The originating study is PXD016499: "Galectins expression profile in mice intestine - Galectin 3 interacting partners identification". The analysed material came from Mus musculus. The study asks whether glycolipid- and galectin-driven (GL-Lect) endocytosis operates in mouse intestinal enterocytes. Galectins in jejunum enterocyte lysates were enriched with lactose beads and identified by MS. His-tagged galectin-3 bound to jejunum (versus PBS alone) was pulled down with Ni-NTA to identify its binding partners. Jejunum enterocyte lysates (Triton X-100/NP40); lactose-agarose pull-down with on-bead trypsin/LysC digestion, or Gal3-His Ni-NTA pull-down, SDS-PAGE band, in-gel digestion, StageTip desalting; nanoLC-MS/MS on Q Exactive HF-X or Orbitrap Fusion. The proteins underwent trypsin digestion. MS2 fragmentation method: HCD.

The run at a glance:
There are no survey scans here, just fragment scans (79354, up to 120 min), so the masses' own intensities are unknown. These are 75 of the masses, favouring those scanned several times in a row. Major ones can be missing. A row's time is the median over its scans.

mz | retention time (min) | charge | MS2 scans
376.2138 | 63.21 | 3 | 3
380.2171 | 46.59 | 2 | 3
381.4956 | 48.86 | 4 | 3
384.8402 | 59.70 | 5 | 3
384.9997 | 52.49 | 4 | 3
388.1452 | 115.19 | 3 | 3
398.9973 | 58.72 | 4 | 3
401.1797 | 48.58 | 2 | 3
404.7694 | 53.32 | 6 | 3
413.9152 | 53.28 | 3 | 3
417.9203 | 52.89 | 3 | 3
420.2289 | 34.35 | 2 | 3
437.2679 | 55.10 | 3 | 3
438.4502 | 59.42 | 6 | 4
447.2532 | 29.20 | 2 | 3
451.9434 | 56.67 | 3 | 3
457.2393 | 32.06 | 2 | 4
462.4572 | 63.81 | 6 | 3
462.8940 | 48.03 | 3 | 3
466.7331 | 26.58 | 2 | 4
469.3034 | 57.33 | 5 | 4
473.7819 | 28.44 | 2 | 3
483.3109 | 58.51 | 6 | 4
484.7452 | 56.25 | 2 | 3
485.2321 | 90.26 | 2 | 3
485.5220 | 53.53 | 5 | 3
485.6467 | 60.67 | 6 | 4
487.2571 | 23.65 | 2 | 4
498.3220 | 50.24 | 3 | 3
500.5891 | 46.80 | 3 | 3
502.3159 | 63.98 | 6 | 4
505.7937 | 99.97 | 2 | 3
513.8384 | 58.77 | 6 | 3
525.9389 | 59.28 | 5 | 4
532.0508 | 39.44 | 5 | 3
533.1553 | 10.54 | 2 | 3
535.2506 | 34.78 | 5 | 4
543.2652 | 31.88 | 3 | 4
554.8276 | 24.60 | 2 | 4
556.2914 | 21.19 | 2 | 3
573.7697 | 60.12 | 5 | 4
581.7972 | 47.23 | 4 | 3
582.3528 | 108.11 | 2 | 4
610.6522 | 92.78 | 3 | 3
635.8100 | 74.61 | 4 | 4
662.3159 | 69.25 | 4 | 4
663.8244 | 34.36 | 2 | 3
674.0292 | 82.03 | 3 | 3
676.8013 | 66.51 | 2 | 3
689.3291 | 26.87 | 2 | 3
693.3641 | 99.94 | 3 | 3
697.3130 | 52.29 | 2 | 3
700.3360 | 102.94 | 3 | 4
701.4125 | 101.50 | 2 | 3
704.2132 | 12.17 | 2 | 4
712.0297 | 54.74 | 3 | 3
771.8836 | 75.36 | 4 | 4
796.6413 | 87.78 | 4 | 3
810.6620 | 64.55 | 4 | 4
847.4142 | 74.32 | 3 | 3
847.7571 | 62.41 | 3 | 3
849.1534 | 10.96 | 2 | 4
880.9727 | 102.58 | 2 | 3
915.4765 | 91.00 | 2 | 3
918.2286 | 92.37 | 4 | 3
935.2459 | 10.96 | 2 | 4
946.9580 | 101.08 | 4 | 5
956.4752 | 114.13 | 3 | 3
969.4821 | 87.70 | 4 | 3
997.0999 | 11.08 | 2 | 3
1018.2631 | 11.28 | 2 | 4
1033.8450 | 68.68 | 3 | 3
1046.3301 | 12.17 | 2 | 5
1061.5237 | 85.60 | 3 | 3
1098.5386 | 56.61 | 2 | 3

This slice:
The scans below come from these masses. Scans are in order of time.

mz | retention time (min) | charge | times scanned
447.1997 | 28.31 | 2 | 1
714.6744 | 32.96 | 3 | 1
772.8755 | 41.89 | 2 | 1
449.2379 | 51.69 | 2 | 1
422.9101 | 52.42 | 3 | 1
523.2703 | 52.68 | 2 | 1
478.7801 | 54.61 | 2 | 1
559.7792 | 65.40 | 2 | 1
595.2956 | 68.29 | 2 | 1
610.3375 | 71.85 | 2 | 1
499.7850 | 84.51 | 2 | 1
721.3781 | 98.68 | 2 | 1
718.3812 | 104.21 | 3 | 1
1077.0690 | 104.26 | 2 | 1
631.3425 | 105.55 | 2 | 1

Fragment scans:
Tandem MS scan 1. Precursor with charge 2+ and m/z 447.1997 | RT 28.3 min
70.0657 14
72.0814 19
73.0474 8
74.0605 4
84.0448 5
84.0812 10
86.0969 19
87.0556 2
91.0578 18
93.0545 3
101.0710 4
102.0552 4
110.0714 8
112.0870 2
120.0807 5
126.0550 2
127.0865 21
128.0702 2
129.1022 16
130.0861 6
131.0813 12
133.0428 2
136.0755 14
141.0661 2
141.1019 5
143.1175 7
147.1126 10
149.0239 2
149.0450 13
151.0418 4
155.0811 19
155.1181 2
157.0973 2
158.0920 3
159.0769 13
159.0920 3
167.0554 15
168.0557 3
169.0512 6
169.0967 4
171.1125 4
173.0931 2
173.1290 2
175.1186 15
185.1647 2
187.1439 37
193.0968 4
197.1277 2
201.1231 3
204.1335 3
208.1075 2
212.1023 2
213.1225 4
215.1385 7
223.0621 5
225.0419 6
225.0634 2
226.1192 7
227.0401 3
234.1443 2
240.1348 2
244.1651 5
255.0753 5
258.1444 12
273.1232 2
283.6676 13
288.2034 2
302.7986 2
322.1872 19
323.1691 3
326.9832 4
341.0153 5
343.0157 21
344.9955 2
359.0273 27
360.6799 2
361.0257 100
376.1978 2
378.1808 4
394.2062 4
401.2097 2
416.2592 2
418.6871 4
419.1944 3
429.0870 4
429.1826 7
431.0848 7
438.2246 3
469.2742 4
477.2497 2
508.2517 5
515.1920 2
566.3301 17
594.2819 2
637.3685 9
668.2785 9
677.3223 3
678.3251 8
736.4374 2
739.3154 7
ID: GPAC[Carbamidomethyl]ADFR [confident, 99%]
Ion assignments: {"70.0657": "imm(P)", "112.0870": "imm(R-NH3)", "120.0807": "imm(F)", "127.0865": "a2", "133.0428": "imm(C(cam))", "155.0811": "b2", "158.0920": "y1-NH3", "175.1186": "y1", "208.1075": "b3-H2O", "226.1192": "b3", "322.1872": "y2", "418.6871": "y7 2+", "508.2517": "y4", "668.2785": "y5", "739.3154": "y6"}
Probable second peptide in the scan: SAVAPPGAPK (2+, m/z 447.76): y1 147.1126, b2 159.0769, y2 244.1651, b3 258.1444, y5 469.2742, y6 566.3301, y7 637.3685, y8 736.4374

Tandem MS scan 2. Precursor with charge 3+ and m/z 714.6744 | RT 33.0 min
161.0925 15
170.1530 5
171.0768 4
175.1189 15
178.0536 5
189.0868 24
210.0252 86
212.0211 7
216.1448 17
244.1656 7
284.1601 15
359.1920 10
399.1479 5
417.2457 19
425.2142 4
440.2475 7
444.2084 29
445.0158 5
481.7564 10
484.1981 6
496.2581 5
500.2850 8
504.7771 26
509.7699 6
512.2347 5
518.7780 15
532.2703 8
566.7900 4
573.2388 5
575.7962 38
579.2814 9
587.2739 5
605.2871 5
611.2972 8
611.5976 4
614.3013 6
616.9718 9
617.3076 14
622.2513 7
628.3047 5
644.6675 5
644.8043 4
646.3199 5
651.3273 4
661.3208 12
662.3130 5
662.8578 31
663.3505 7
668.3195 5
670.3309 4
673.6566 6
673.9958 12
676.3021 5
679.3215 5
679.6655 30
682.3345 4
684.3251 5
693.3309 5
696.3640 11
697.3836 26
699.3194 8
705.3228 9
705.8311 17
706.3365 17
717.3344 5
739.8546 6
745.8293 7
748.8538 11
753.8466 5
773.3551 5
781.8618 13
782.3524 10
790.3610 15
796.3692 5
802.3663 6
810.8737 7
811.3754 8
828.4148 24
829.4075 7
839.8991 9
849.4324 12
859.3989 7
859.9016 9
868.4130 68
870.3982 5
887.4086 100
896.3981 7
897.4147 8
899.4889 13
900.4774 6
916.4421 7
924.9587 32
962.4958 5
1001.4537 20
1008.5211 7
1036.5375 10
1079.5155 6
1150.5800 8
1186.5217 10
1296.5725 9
ID: STIGVM[Carbamidomethyl]VTASHNPEEDNGVK [likely, 75%]; alternatively anything else [unlikely, 25%]
Ion assignments: {"161.0925": "a2", "171.0768": "b2-H2O", "189.0868": "b2", "284.1601": "b3-H2O", "359.1920": "b4", "417.2457": "y4", "440.2475": "b5-H2O", "444.2084": "y8 2+", "532.2703": "y5", "628.3047": "b12 2+", "646.3199": "b6", "661.3208": "y6", "668.3195": "b13-NH3 2+", "699.3194": "y13 2+", "739.8546": "y14-H2O 2+", "748.8538": "y14 2+", "790.3610": "y7", "828.4148": "b8-H2O", "870.3982": "y8-NH3", "887.4086": "y8", "1001.4537": "y9", "1296.5725": "y12"}

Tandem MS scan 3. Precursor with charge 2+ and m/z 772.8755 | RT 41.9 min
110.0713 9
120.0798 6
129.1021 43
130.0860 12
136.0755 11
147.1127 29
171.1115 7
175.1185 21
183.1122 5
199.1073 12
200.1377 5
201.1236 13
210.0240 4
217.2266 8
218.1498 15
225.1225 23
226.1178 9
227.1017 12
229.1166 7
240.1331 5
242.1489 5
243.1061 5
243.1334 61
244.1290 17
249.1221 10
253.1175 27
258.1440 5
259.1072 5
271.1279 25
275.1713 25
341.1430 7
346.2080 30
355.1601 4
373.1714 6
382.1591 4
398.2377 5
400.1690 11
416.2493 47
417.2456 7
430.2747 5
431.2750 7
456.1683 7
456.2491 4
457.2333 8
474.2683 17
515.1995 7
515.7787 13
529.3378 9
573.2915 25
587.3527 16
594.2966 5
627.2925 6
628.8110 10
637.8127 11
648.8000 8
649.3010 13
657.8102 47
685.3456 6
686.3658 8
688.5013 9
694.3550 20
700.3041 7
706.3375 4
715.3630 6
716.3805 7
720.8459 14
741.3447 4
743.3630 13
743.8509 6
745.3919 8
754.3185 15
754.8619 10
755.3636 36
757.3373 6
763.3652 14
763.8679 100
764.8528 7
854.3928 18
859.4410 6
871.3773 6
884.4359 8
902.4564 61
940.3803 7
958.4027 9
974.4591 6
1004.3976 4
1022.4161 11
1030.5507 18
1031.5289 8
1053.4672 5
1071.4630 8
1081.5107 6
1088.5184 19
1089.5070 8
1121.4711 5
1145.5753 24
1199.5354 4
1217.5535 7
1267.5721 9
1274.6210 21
ID: [Acetyl]-DLEDKEGEIQAGAK [probable, 85%]; alternatively anything else [unlikely, 15%]
Ion assignments: {"129.1021": "y1-H2O", "130.0860": "y1-NH3", "147.1127": "y1", "200.1377": "y2-H2O", "201.1236": "y2-NH3", "218.1498": "y2", "242.1489": "int. IQ", "243.1334": "a2", "244.1290": "int. DK", "253.1175": "b2-H2O", "258.1440": "y3-NH3", "271.1279": "b2", "275.1713": "y3", "346.2080": "y4", "355.1601": "int. EDK-H2O", "373.1714": "int. EDK", "382.1591": "b3-H2O", "400.1690": "b3", "474.2683": "y5", "515.1995": "b4", "515.7787": "y10 2+", "573.2915": "y11 2+", "587.3527": "y6", "628.8110": "y12-H2O 2+", "637.8127": "y12 2+", "685.3456": "y13-H2O 2+", "694.3550": "y13 2+", "754.3185": "b6-H2O", "763.8679": "prec-H2O 2+", "902.4564": "y9", "940.3803": "b8-H2O", "958.4027": "b8", "1030.5507": "y10", "1053.4672": "b9-H2O", "1145.5753": "y11", "1199.5354": "b10", "1274.6210": "y12"}

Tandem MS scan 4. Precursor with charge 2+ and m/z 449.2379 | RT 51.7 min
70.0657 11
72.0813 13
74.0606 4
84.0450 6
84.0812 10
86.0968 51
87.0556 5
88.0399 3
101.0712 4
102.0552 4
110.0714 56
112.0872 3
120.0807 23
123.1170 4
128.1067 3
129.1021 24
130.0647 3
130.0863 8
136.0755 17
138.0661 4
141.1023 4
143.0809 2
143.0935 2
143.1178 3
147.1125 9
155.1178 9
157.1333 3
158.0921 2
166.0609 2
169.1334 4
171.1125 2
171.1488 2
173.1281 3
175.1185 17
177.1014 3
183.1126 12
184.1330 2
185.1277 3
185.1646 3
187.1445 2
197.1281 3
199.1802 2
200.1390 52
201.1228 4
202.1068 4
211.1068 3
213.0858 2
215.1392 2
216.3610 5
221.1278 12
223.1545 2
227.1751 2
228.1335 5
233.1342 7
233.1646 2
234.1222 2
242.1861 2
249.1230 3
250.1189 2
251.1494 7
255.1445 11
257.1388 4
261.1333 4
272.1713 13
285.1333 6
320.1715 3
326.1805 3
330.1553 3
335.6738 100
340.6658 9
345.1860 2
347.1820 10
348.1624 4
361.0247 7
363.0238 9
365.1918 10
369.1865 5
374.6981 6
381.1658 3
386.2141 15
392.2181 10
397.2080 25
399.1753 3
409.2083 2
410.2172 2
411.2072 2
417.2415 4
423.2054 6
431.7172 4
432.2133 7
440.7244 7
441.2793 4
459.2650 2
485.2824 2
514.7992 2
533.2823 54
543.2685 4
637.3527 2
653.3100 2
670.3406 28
ID: NLHFNPR [confident, 99%]
Ion assignments: {"70.0657": "imm(P)", "86.0968": "imm(L/I)", "87.0556": "a1", "110.0714": "imm(H)", "112.0872": "imm(R-NH3)", "120.0807": "imm(F)", "158.0921": "y1-NH3", "175.1185": "y1", "200.1390": "a2", "211.1068": "b2-NH3", "223.1545": "int. LH-CO", "228.1335": "b2", "251.1494": "int. LH", "255.1445": "y2-NH3", "257.1388": "int. HF-CO", "272.1713": "y2", "285.1333": "int. HF", "335.6738": "y5 2+", "347.1820": "b3-H2O", "348.1624": "b3-NH3", "365.1918": "b3", "369.1865": "y3-NH3", "386.2141": "y3", "392.2181": "y6 2+", "399.1753": "int. HFN", "440.7244": "prec-NH3 2+", "533.2823": "y4", "653.3100": "y5-NH3", "670.3406": "y5"}

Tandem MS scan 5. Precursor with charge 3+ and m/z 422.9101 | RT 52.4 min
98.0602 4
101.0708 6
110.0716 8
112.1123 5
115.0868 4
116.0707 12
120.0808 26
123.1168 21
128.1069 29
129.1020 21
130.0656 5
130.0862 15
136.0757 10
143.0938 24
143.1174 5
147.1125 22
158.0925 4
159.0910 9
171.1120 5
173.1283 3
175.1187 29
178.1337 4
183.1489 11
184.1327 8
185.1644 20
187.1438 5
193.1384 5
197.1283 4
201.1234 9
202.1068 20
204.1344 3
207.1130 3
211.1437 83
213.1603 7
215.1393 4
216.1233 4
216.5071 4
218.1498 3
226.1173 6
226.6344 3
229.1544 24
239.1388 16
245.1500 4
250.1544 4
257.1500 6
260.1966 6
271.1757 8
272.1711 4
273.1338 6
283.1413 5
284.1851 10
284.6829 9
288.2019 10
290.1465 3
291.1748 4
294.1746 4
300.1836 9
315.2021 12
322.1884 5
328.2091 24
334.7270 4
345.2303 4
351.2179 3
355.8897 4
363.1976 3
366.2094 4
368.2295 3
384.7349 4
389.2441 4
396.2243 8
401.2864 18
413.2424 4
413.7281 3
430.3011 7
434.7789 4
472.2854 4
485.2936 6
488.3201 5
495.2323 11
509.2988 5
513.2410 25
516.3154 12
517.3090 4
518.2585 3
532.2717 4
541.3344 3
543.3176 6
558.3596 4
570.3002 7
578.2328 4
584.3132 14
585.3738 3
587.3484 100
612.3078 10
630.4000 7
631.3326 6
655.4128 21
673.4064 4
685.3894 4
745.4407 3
ID: DRGPSVPQGLLK [confident, 99%]
Ion assignments: {"101.0708": "imm(Q)", "129.1020": "y1-H2O", "130.0862": "y1-NH3", "147.1125": "y1", "187.1438": "y3 2+", "260.1966": "y2", "328.2091": "y6 2+", "430.3011": "y4", "495.2323": "b5-H2O", "513.2410": "b5", "541.3344": "y5-NH3", "558.3596": "y5", "584.3132": "a6", "612.3078": "b6", "655.4128": "y6"}

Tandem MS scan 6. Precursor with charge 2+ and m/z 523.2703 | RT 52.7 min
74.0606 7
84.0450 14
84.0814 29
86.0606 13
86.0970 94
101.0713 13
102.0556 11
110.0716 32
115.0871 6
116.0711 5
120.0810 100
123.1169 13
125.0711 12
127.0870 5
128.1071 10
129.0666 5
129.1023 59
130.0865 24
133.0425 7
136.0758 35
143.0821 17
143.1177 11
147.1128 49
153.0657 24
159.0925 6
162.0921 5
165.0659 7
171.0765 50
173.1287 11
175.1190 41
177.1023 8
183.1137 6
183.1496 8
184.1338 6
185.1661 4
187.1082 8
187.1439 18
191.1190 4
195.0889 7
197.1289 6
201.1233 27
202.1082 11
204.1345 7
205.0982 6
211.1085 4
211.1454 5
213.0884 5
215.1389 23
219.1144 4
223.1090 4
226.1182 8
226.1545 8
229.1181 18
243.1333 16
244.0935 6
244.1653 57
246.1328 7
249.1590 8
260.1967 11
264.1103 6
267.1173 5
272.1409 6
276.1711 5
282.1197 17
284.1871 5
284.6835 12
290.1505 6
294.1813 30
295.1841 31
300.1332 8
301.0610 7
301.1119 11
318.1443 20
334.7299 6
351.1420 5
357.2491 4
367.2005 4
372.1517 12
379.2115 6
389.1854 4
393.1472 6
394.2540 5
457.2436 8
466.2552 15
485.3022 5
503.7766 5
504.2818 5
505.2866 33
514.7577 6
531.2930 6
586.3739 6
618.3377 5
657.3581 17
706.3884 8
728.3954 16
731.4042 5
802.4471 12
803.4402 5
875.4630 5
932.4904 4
ID: [Acetyl]-AGFAGDQIPK [probable, 85%]; alternatively anything else [unlikely, 15%]
Ion assignments: {"84.0450": "imm(Q-NH3)", "84.0814": "imm(K-NH3)", "86.0606": "a1", "86.0970": "imm(L/I)", "101.0713": "imm(Q)", "120.0810": "imm(F)", "129.1023": "y1-H2O", "130.0865": "y1-NH3", "143.0821": "a2", "147.1128": "y1", "153.0657": "b2-H2O", "171.0765": "b2", "226.1545": "y2-H2O", "244.0935": "int. AGD", "244.1653": "y2", "290.1505": "a3", "300.1332": "b3-H2O", "301.1119": "int. GDQ", "318.1443": "b3", "357.2491": "y3", "372.1517": "int. AGDQ", "389.1854": "b4", "485.3022": "y4", "514.7577": "prec-NH3 2+", "657.3581": "y6", "728.3954": "y7", "875.4630": "y8", "932.4904": "y9"}

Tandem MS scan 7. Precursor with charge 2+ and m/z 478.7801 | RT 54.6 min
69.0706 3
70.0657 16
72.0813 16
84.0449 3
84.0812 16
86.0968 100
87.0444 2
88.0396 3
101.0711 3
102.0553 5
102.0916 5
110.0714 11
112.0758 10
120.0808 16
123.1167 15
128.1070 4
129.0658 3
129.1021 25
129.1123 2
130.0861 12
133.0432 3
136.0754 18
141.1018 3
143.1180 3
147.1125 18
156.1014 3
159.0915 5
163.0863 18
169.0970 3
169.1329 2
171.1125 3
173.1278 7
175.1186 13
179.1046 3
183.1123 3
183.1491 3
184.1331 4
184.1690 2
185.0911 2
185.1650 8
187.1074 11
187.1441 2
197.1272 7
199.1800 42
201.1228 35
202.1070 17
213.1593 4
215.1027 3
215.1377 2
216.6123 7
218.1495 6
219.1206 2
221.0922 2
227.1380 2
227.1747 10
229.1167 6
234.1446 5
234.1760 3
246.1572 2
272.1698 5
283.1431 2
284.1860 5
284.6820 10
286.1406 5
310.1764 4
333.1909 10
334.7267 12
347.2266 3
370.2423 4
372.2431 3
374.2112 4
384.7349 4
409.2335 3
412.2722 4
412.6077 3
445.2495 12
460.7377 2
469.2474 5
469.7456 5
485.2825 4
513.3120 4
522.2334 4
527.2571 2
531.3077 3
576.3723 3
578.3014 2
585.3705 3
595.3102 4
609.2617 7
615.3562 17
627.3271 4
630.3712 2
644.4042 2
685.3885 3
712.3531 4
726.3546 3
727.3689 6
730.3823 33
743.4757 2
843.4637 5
ID: LLDGLAQAR [confident, 99%]
Ion assignments: {"84.0449": "imm(Q-NH3)", "86.0968": "imm(L/I)", "88.0396": "imm(D)", "101.0711": "imm(Q)", "129.1123": "imm(R)", "175.1186": "y1", "199.1800": "a2", "227.1747": "b2", "246.1572": "y2", "286.1406": "int. LDG", "374.2112": "y3", "445.2495": "y4", "615.3562": "y6", "730.3823": "y7", "843.4637": "y8"}

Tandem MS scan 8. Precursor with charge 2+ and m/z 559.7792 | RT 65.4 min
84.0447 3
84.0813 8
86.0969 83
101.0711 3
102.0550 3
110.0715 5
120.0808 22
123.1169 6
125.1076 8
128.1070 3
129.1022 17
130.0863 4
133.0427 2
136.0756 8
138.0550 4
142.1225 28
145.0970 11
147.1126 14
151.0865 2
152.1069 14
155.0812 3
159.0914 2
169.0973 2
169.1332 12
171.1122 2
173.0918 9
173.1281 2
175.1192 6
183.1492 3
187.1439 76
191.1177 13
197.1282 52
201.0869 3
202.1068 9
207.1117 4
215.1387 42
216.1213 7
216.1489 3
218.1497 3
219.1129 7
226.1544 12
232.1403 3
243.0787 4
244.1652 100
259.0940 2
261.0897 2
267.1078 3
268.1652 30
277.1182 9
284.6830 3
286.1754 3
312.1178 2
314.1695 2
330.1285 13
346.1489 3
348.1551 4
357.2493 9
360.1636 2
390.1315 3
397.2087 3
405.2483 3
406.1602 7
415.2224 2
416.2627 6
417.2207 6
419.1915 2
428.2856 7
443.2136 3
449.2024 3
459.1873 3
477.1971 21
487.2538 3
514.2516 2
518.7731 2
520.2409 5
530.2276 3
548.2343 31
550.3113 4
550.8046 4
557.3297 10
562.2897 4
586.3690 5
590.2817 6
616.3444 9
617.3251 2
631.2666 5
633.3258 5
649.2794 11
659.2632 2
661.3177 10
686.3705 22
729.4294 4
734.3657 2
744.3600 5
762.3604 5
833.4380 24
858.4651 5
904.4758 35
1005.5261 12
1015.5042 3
ID: [Acetyl]-AM[Oxidation]EIAEALGR [possible, 40%]; alternatively anything else [possible, 60%]
Ion assignments: {"84.0447": "imm(E-H2O)", "86.0969": "imm(L/I)", "102.0550": "imm(E)", "175.1192": "y1", "232.1403": "y2", "243.0787": "b2-H2O", "261.0897": "b2", "390.1315": "b3", "416.2627": "y4", "616.3444": "y6", "729.4294": "y7", "858.4651": "y8"}

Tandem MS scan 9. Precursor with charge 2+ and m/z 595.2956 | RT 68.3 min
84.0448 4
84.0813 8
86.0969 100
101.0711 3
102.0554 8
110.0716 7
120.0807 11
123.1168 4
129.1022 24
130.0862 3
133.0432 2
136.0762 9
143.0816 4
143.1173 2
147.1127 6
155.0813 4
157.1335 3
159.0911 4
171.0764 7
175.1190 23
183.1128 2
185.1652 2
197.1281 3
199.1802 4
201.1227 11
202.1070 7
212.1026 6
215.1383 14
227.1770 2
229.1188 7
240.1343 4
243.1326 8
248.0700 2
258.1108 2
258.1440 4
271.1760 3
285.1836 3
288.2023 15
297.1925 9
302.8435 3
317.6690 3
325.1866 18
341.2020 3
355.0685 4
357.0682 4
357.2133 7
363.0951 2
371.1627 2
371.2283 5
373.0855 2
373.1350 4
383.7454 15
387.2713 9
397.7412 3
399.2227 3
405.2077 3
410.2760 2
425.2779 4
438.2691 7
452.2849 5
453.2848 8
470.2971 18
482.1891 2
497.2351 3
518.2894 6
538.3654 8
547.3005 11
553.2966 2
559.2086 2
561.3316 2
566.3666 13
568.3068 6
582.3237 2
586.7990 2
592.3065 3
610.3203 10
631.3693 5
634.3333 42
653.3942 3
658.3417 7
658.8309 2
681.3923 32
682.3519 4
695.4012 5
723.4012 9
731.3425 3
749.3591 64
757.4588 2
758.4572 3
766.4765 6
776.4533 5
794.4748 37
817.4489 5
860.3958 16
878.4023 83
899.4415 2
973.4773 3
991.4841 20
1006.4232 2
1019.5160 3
ID: [Delta:H(2)C(2)]-SGSDWILNGSK [likely, 70%]; alternatively anything else [unlikely, 30%]
Ion assignments: {"84.0813": "imm(K-NH3)", "86.0969": "imm(L/I)", "129.1022": "y1-H2O", "130.0862": "y1-NH3", "143.0816": "a2", "147.1127": "y1", "159.0911": "imm(W)", "171.0764": "b2", "258.1108": "b3", "373.1350": "b4", "405.2077": "y4", "518.2894": "y5", "559.2086": "b5", "631.3693": "y6", "817.4489": "y7", "899.4415": "b8", "1019.5160": "y9"}

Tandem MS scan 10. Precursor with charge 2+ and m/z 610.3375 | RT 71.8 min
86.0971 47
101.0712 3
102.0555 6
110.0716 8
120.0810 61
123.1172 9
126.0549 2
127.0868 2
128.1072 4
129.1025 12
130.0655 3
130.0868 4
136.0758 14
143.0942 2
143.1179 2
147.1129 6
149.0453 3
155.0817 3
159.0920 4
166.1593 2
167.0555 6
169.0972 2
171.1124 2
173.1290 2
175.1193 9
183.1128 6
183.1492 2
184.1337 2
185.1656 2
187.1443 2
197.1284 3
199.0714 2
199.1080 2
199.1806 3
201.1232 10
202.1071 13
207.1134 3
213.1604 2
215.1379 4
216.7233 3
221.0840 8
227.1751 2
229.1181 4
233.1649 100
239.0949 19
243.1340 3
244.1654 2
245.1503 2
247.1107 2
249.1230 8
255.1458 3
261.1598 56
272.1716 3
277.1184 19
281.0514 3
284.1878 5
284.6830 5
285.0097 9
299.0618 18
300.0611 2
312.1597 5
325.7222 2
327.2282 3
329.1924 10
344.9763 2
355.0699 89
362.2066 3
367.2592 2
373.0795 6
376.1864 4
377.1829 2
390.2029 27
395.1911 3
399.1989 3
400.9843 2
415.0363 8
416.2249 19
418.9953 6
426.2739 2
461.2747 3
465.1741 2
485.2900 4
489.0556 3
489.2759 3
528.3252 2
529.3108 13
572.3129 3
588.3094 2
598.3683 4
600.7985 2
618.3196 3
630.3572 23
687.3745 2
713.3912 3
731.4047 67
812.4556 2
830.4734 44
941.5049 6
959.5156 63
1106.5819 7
ID: LFEVTTLSGPR [confident, 99%]
Ion assignments: {"86.0971": "imm(L/I)", "102.0555": "imm(E)", "120.0810": "imm(F)", "127.0868": "int. GP-CO", "155.0817": "int. GP", "173.1290": "int. VT-CO", "175.1193": "y1", "183.1128": "int. VT-H2O", "187.1443": "int. TL-CO", "197.1284": "int. TL-H2O", "201.1232": "int. VT", "215.1379": "int. TL", "229.1181": "int. EV", "233.1649": "a2", "249.1230": "int. FE-CO", "255.1458": "y2-NH3", "261.1598": "b2", "272.1716": "y2", "277.1184": "int. FE", "329.1924": "y3", "362.2066": "a3", "376.1864": "int. FEV", "390.2029": "b3", "399.1989": "y4-NH3", "416.2249": "y4", "461.2747": "a4", "489.2759": "b4", "529.3108": "y5", "572.3129": "b5-H2O", "630.3572": "y6", "713.3912": "y7-H2O", "731.4047": "y7", "812.4556": "y8-H2O", "830.4734": "y8", "941.5049": "y9-H2O", "959.5156": "y9", "1106.5819": "y10"}

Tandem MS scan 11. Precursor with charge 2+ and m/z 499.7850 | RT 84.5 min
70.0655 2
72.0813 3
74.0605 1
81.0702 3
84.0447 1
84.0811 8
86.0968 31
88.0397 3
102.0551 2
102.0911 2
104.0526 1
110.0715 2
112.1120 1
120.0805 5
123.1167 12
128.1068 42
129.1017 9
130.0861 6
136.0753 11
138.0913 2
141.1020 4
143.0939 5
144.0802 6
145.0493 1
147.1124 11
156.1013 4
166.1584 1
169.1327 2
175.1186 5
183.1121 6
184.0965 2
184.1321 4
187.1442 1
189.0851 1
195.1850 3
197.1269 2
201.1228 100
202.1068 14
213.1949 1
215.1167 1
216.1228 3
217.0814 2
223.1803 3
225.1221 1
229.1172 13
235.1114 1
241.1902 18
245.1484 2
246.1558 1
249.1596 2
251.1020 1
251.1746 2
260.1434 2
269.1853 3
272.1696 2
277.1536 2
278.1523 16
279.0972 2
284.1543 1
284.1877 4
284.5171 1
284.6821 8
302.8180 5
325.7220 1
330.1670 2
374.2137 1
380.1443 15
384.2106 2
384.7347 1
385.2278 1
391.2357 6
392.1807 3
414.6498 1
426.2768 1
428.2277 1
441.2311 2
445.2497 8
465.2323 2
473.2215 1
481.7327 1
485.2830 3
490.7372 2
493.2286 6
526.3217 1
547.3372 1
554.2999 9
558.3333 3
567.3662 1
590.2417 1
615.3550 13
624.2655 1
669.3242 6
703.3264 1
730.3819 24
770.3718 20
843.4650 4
Against scan 7, the neutral mass is about 42.01 Da heavier. Shared peaks include scan 7's y1, y2, y3, y4, y6, y7 and y8. Moved by the same mass: that scan's b2 to 269.1853.
ID: [Acetyl]-LLDGLAQAR [probable, 90%]
Ion assignments: {"84.0447": "imm(Q-NH3)", "86.0968": "imm(L/I)", "88.0397": "imm(D)", "128.1068": "a1", "156.1013": "b1", "175.1186": "y1", "241.1902": "a2", "246.1558": "y2", "251.1746": "b2-H2O", "269.1853": "b2", "374.2137": "y3", "384.2106": "b3", "428.2277": "y4-NH3", "441.2311": "b4", "445.2497": "y4", "558.3333": "y5", "615.3550": "y6", "730.3819": "y7", "843.4650": "y8"}

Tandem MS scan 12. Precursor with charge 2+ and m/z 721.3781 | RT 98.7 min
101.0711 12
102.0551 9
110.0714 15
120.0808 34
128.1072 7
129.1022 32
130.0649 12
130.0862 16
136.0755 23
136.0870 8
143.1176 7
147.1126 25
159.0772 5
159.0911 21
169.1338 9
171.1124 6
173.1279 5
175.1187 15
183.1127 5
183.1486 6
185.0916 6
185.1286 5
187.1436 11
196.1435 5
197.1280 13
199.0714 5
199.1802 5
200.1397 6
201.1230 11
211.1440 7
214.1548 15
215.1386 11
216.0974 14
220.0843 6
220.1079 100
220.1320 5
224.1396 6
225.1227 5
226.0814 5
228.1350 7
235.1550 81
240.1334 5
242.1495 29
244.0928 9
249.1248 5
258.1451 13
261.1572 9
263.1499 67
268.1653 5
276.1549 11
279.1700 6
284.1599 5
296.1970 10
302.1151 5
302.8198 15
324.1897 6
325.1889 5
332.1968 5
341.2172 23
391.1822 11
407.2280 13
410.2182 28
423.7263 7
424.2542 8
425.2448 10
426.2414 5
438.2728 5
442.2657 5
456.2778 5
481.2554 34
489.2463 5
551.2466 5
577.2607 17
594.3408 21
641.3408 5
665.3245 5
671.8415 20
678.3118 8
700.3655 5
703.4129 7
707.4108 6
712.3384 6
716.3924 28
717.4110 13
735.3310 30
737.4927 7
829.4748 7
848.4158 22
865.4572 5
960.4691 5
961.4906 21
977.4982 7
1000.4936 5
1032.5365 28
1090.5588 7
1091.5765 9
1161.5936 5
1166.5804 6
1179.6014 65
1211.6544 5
ID: [Delta:H(2)C(2)]-VHFALLGTWDEK [likely, 75%]; alternatively anything else [unlikely, 25%]
Ion assignments: {"102.0551": "imm(E)", "110.0714": "imm(H)", "120.0808": "imm(F)", "129.1022": "y1-H2O", "130.0862": "y1-NH3", "143.1176": "int. LG-CO", "147.1126": "y1", "159.0772": "int. GT", "159.0911": "imm(W)", "171.1124": "int. LG", "185.1286": "int. AL", "235.1550": "a2", "258.1451": "y2-H2O", "263.1499": "b2", "276.1549": "y2", "302.1151": "int. WD", "332.1968": "int. FAL", "391.1822": "y3", "410.2182": "b3", "481.2554": "b4", "577.2607": "y4", "594.3408": "b5", "678.3118": "y5", "735.3310": "y6", "848.4158": "y7", "961.4906": "y8", "1032.5365": "y9", "1161.5936": "y10-H2O", "1179.6014": "y10"}

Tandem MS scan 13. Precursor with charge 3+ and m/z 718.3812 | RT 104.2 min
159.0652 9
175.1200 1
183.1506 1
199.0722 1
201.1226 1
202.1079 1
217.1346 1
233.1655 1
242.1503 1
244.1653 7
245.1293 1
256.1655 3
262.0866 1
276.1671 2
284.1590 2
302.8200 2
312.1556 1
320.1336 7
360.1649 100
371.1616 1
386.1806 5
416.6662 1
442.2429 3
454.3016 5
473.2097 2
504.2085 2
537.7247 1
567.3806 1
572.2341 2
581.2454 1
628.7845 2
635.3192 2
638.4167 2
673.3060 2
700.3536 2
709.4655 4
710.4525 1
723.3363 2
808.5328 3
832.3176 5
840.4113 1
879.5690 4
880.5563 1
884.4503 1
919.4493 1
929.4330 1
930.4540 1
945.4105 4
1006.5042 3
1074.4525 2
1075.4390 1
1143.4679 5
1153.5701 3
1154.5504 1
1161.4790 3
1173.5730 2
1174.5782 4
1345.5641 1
ID: [Acetyl]-RGTDEC[Carbamidomethyl]AIESIAVAAIPIPK [possible, 60%]; alternatively anything else [possible, 40%]
Ion assignments: {"242.1503": "int. AVA", "244.1653": "y2", "256.1655": "int. AAI", "416.6662": "b7 2+", "454.3016": "y4", "473.2097": "b8 2+", "537.7247": "b9 2+", "567.3806": "y5", "572.2341": "b10-H2O 2+", "581.2454": "b10 2+", "628.7845": "b11-H2O 2+", "638.4167": "y6", "673.3060": "b12 2+", "709.4655": "y7", "808.5328": "y8", "832.3176": "b7", "879.5690": "y9", "945.4105": "b8", "1074.4525": "b9", "1143.4679": "b10-H2O", "1161.4790": "b10"}

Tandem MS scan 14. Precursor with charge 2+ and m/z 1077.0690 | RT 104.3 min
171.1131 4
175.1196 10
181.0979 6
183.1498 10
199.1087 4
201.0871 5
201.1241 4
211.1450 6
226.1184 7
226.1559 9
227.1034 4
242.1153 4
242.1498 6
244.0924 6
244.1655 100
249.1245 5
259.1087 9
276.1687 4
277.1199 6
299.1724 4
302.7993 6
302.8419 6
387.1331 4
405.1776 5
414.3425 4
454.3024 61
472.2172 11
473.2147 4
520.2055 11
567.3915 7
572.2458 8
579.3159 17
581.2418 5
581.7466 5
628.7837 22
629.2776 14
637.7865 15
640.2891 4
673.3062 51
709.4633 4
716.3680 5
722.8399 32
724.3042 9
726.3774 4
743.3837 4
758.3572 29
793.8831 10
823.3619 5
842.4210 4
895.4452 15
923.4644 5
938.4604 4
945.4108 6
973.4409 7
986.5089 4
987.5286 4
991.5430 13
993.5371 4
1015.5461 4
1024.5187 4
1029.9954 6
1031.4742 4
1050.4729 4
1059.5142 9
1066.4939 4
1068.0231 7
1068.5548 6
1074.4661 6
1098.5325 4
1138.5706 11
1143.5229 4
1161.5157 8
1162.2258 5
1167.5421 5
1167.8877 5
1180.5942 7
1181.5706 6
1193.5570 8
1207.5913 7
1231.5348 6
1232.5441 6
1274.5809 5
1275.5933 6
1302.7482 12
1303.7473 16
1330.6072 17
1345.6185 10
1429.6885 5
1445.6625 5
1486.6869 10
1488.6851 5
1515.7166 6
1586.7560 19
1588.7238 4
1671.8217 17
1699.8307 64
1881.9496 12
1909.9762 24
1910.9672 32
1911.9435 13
ID: no reliable match

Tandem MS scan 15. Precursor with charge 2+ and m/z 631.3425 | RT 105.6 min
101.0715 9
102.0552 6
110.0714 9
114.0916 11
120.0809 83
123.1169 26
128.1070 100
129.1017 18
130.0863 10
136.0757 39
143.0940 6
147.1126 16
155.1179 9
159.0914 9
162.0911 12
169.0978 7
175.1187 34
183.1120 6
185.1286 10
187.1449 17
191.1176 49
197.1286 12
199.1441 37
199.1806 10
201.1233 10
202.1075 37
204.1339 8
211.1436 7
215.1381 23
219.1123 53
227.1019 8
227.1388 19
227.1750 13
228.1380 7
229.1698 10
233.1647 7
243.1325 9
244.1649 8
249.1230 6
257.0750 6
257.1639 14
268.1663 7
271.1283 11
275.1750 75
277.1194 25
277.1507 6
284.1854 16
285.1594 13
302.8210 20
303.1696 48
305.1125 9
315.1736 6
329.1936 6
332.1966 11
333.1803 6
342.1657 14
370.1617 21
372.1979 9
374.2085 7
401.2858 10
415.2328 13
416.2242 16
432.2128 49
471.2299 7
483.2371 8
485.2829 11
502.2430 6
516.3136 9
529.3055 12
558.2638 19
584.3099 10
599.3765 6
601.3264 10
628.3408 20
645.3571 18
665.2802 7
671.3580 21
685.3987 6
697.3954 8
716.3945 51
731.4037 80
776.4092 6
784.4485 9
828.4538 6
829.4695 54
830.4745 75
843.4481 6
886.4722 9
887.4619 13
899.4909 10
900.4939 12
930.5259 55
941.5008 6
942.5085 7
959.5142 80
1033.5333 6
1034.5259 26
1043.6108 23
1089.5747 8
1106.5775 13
Compared with scan 10, the neutral mass is about 42.01 Da heavier. Shared peaks include scan 10's y1, y3, y4, y5, y7, y8, y9 and y10. Moved by the same mass: that scan's b2 to 303.1696, b3 to 432.2128.
ID: [Acetyl]-LFEVTTLSGPR [likely, 80%]; alternatively anything else [unlikely, 20%]
Ion assignments: {"102.0552": "imm(E)", "120.0809": "imm(F)", "128.1070": "a1", "175.1187": "y1", "275.1750": "a2", "285.1594": "b2-H2O", "303.1696": "b2", "329.1936": "y3", "416.2242": "y4", "432.2128": "b3", "529.3055": "y5", "731.4037": "y7", "828.4538": "b7-H2O", "830.4745": "y8", "941.5008": "y9-H2O", "942.5085": "y9-H2O iso1", "959.5142": "y9", "1106.5775": "y10"}

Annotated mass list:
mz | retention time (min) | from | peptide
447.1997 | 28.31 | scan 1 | GPAC[Carbamidomethyl]ADFR
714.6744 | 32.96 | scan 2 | STIGVM[Carbamidomethyl]VTASHNPEEDNGVK (uncertain)
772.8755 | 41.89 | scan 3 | [Acetyl]-DLEDKEGEIQAGAK
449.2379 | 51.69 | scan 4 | NLHFNPR
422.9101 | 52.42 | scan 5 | DRGPSVPQGLLK
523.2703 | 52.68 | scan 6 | [Acetyl]-AGFAGDQIPK
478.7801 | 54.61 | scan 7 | LLDGLAQAR
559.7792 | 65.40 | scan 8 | [Acetyl]-AM[Oxidation]EIAEALGR (only a guess)
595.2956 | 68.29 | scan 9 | [Delta:H(2)C(2)]-SGSDWILNGSK (uncertain)
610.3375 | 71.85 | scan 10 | LFEVTTLSGPR
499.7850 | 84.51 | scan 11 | [Acetyl]-LLDGLAQAR
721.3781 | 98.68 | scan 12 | [Delta:H(2)C(2)]-VHFALLGTWDEK (uncertain)
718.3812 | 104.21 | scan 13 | [Acetyl]-RGTDEC[Carbamidomethyl]AIESIAVAAIPIPK (uncertain)
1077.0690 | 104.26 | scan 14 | unknown
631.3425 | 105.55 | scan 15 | [Acetyl]-LFEVTTLSGPR (uncertain)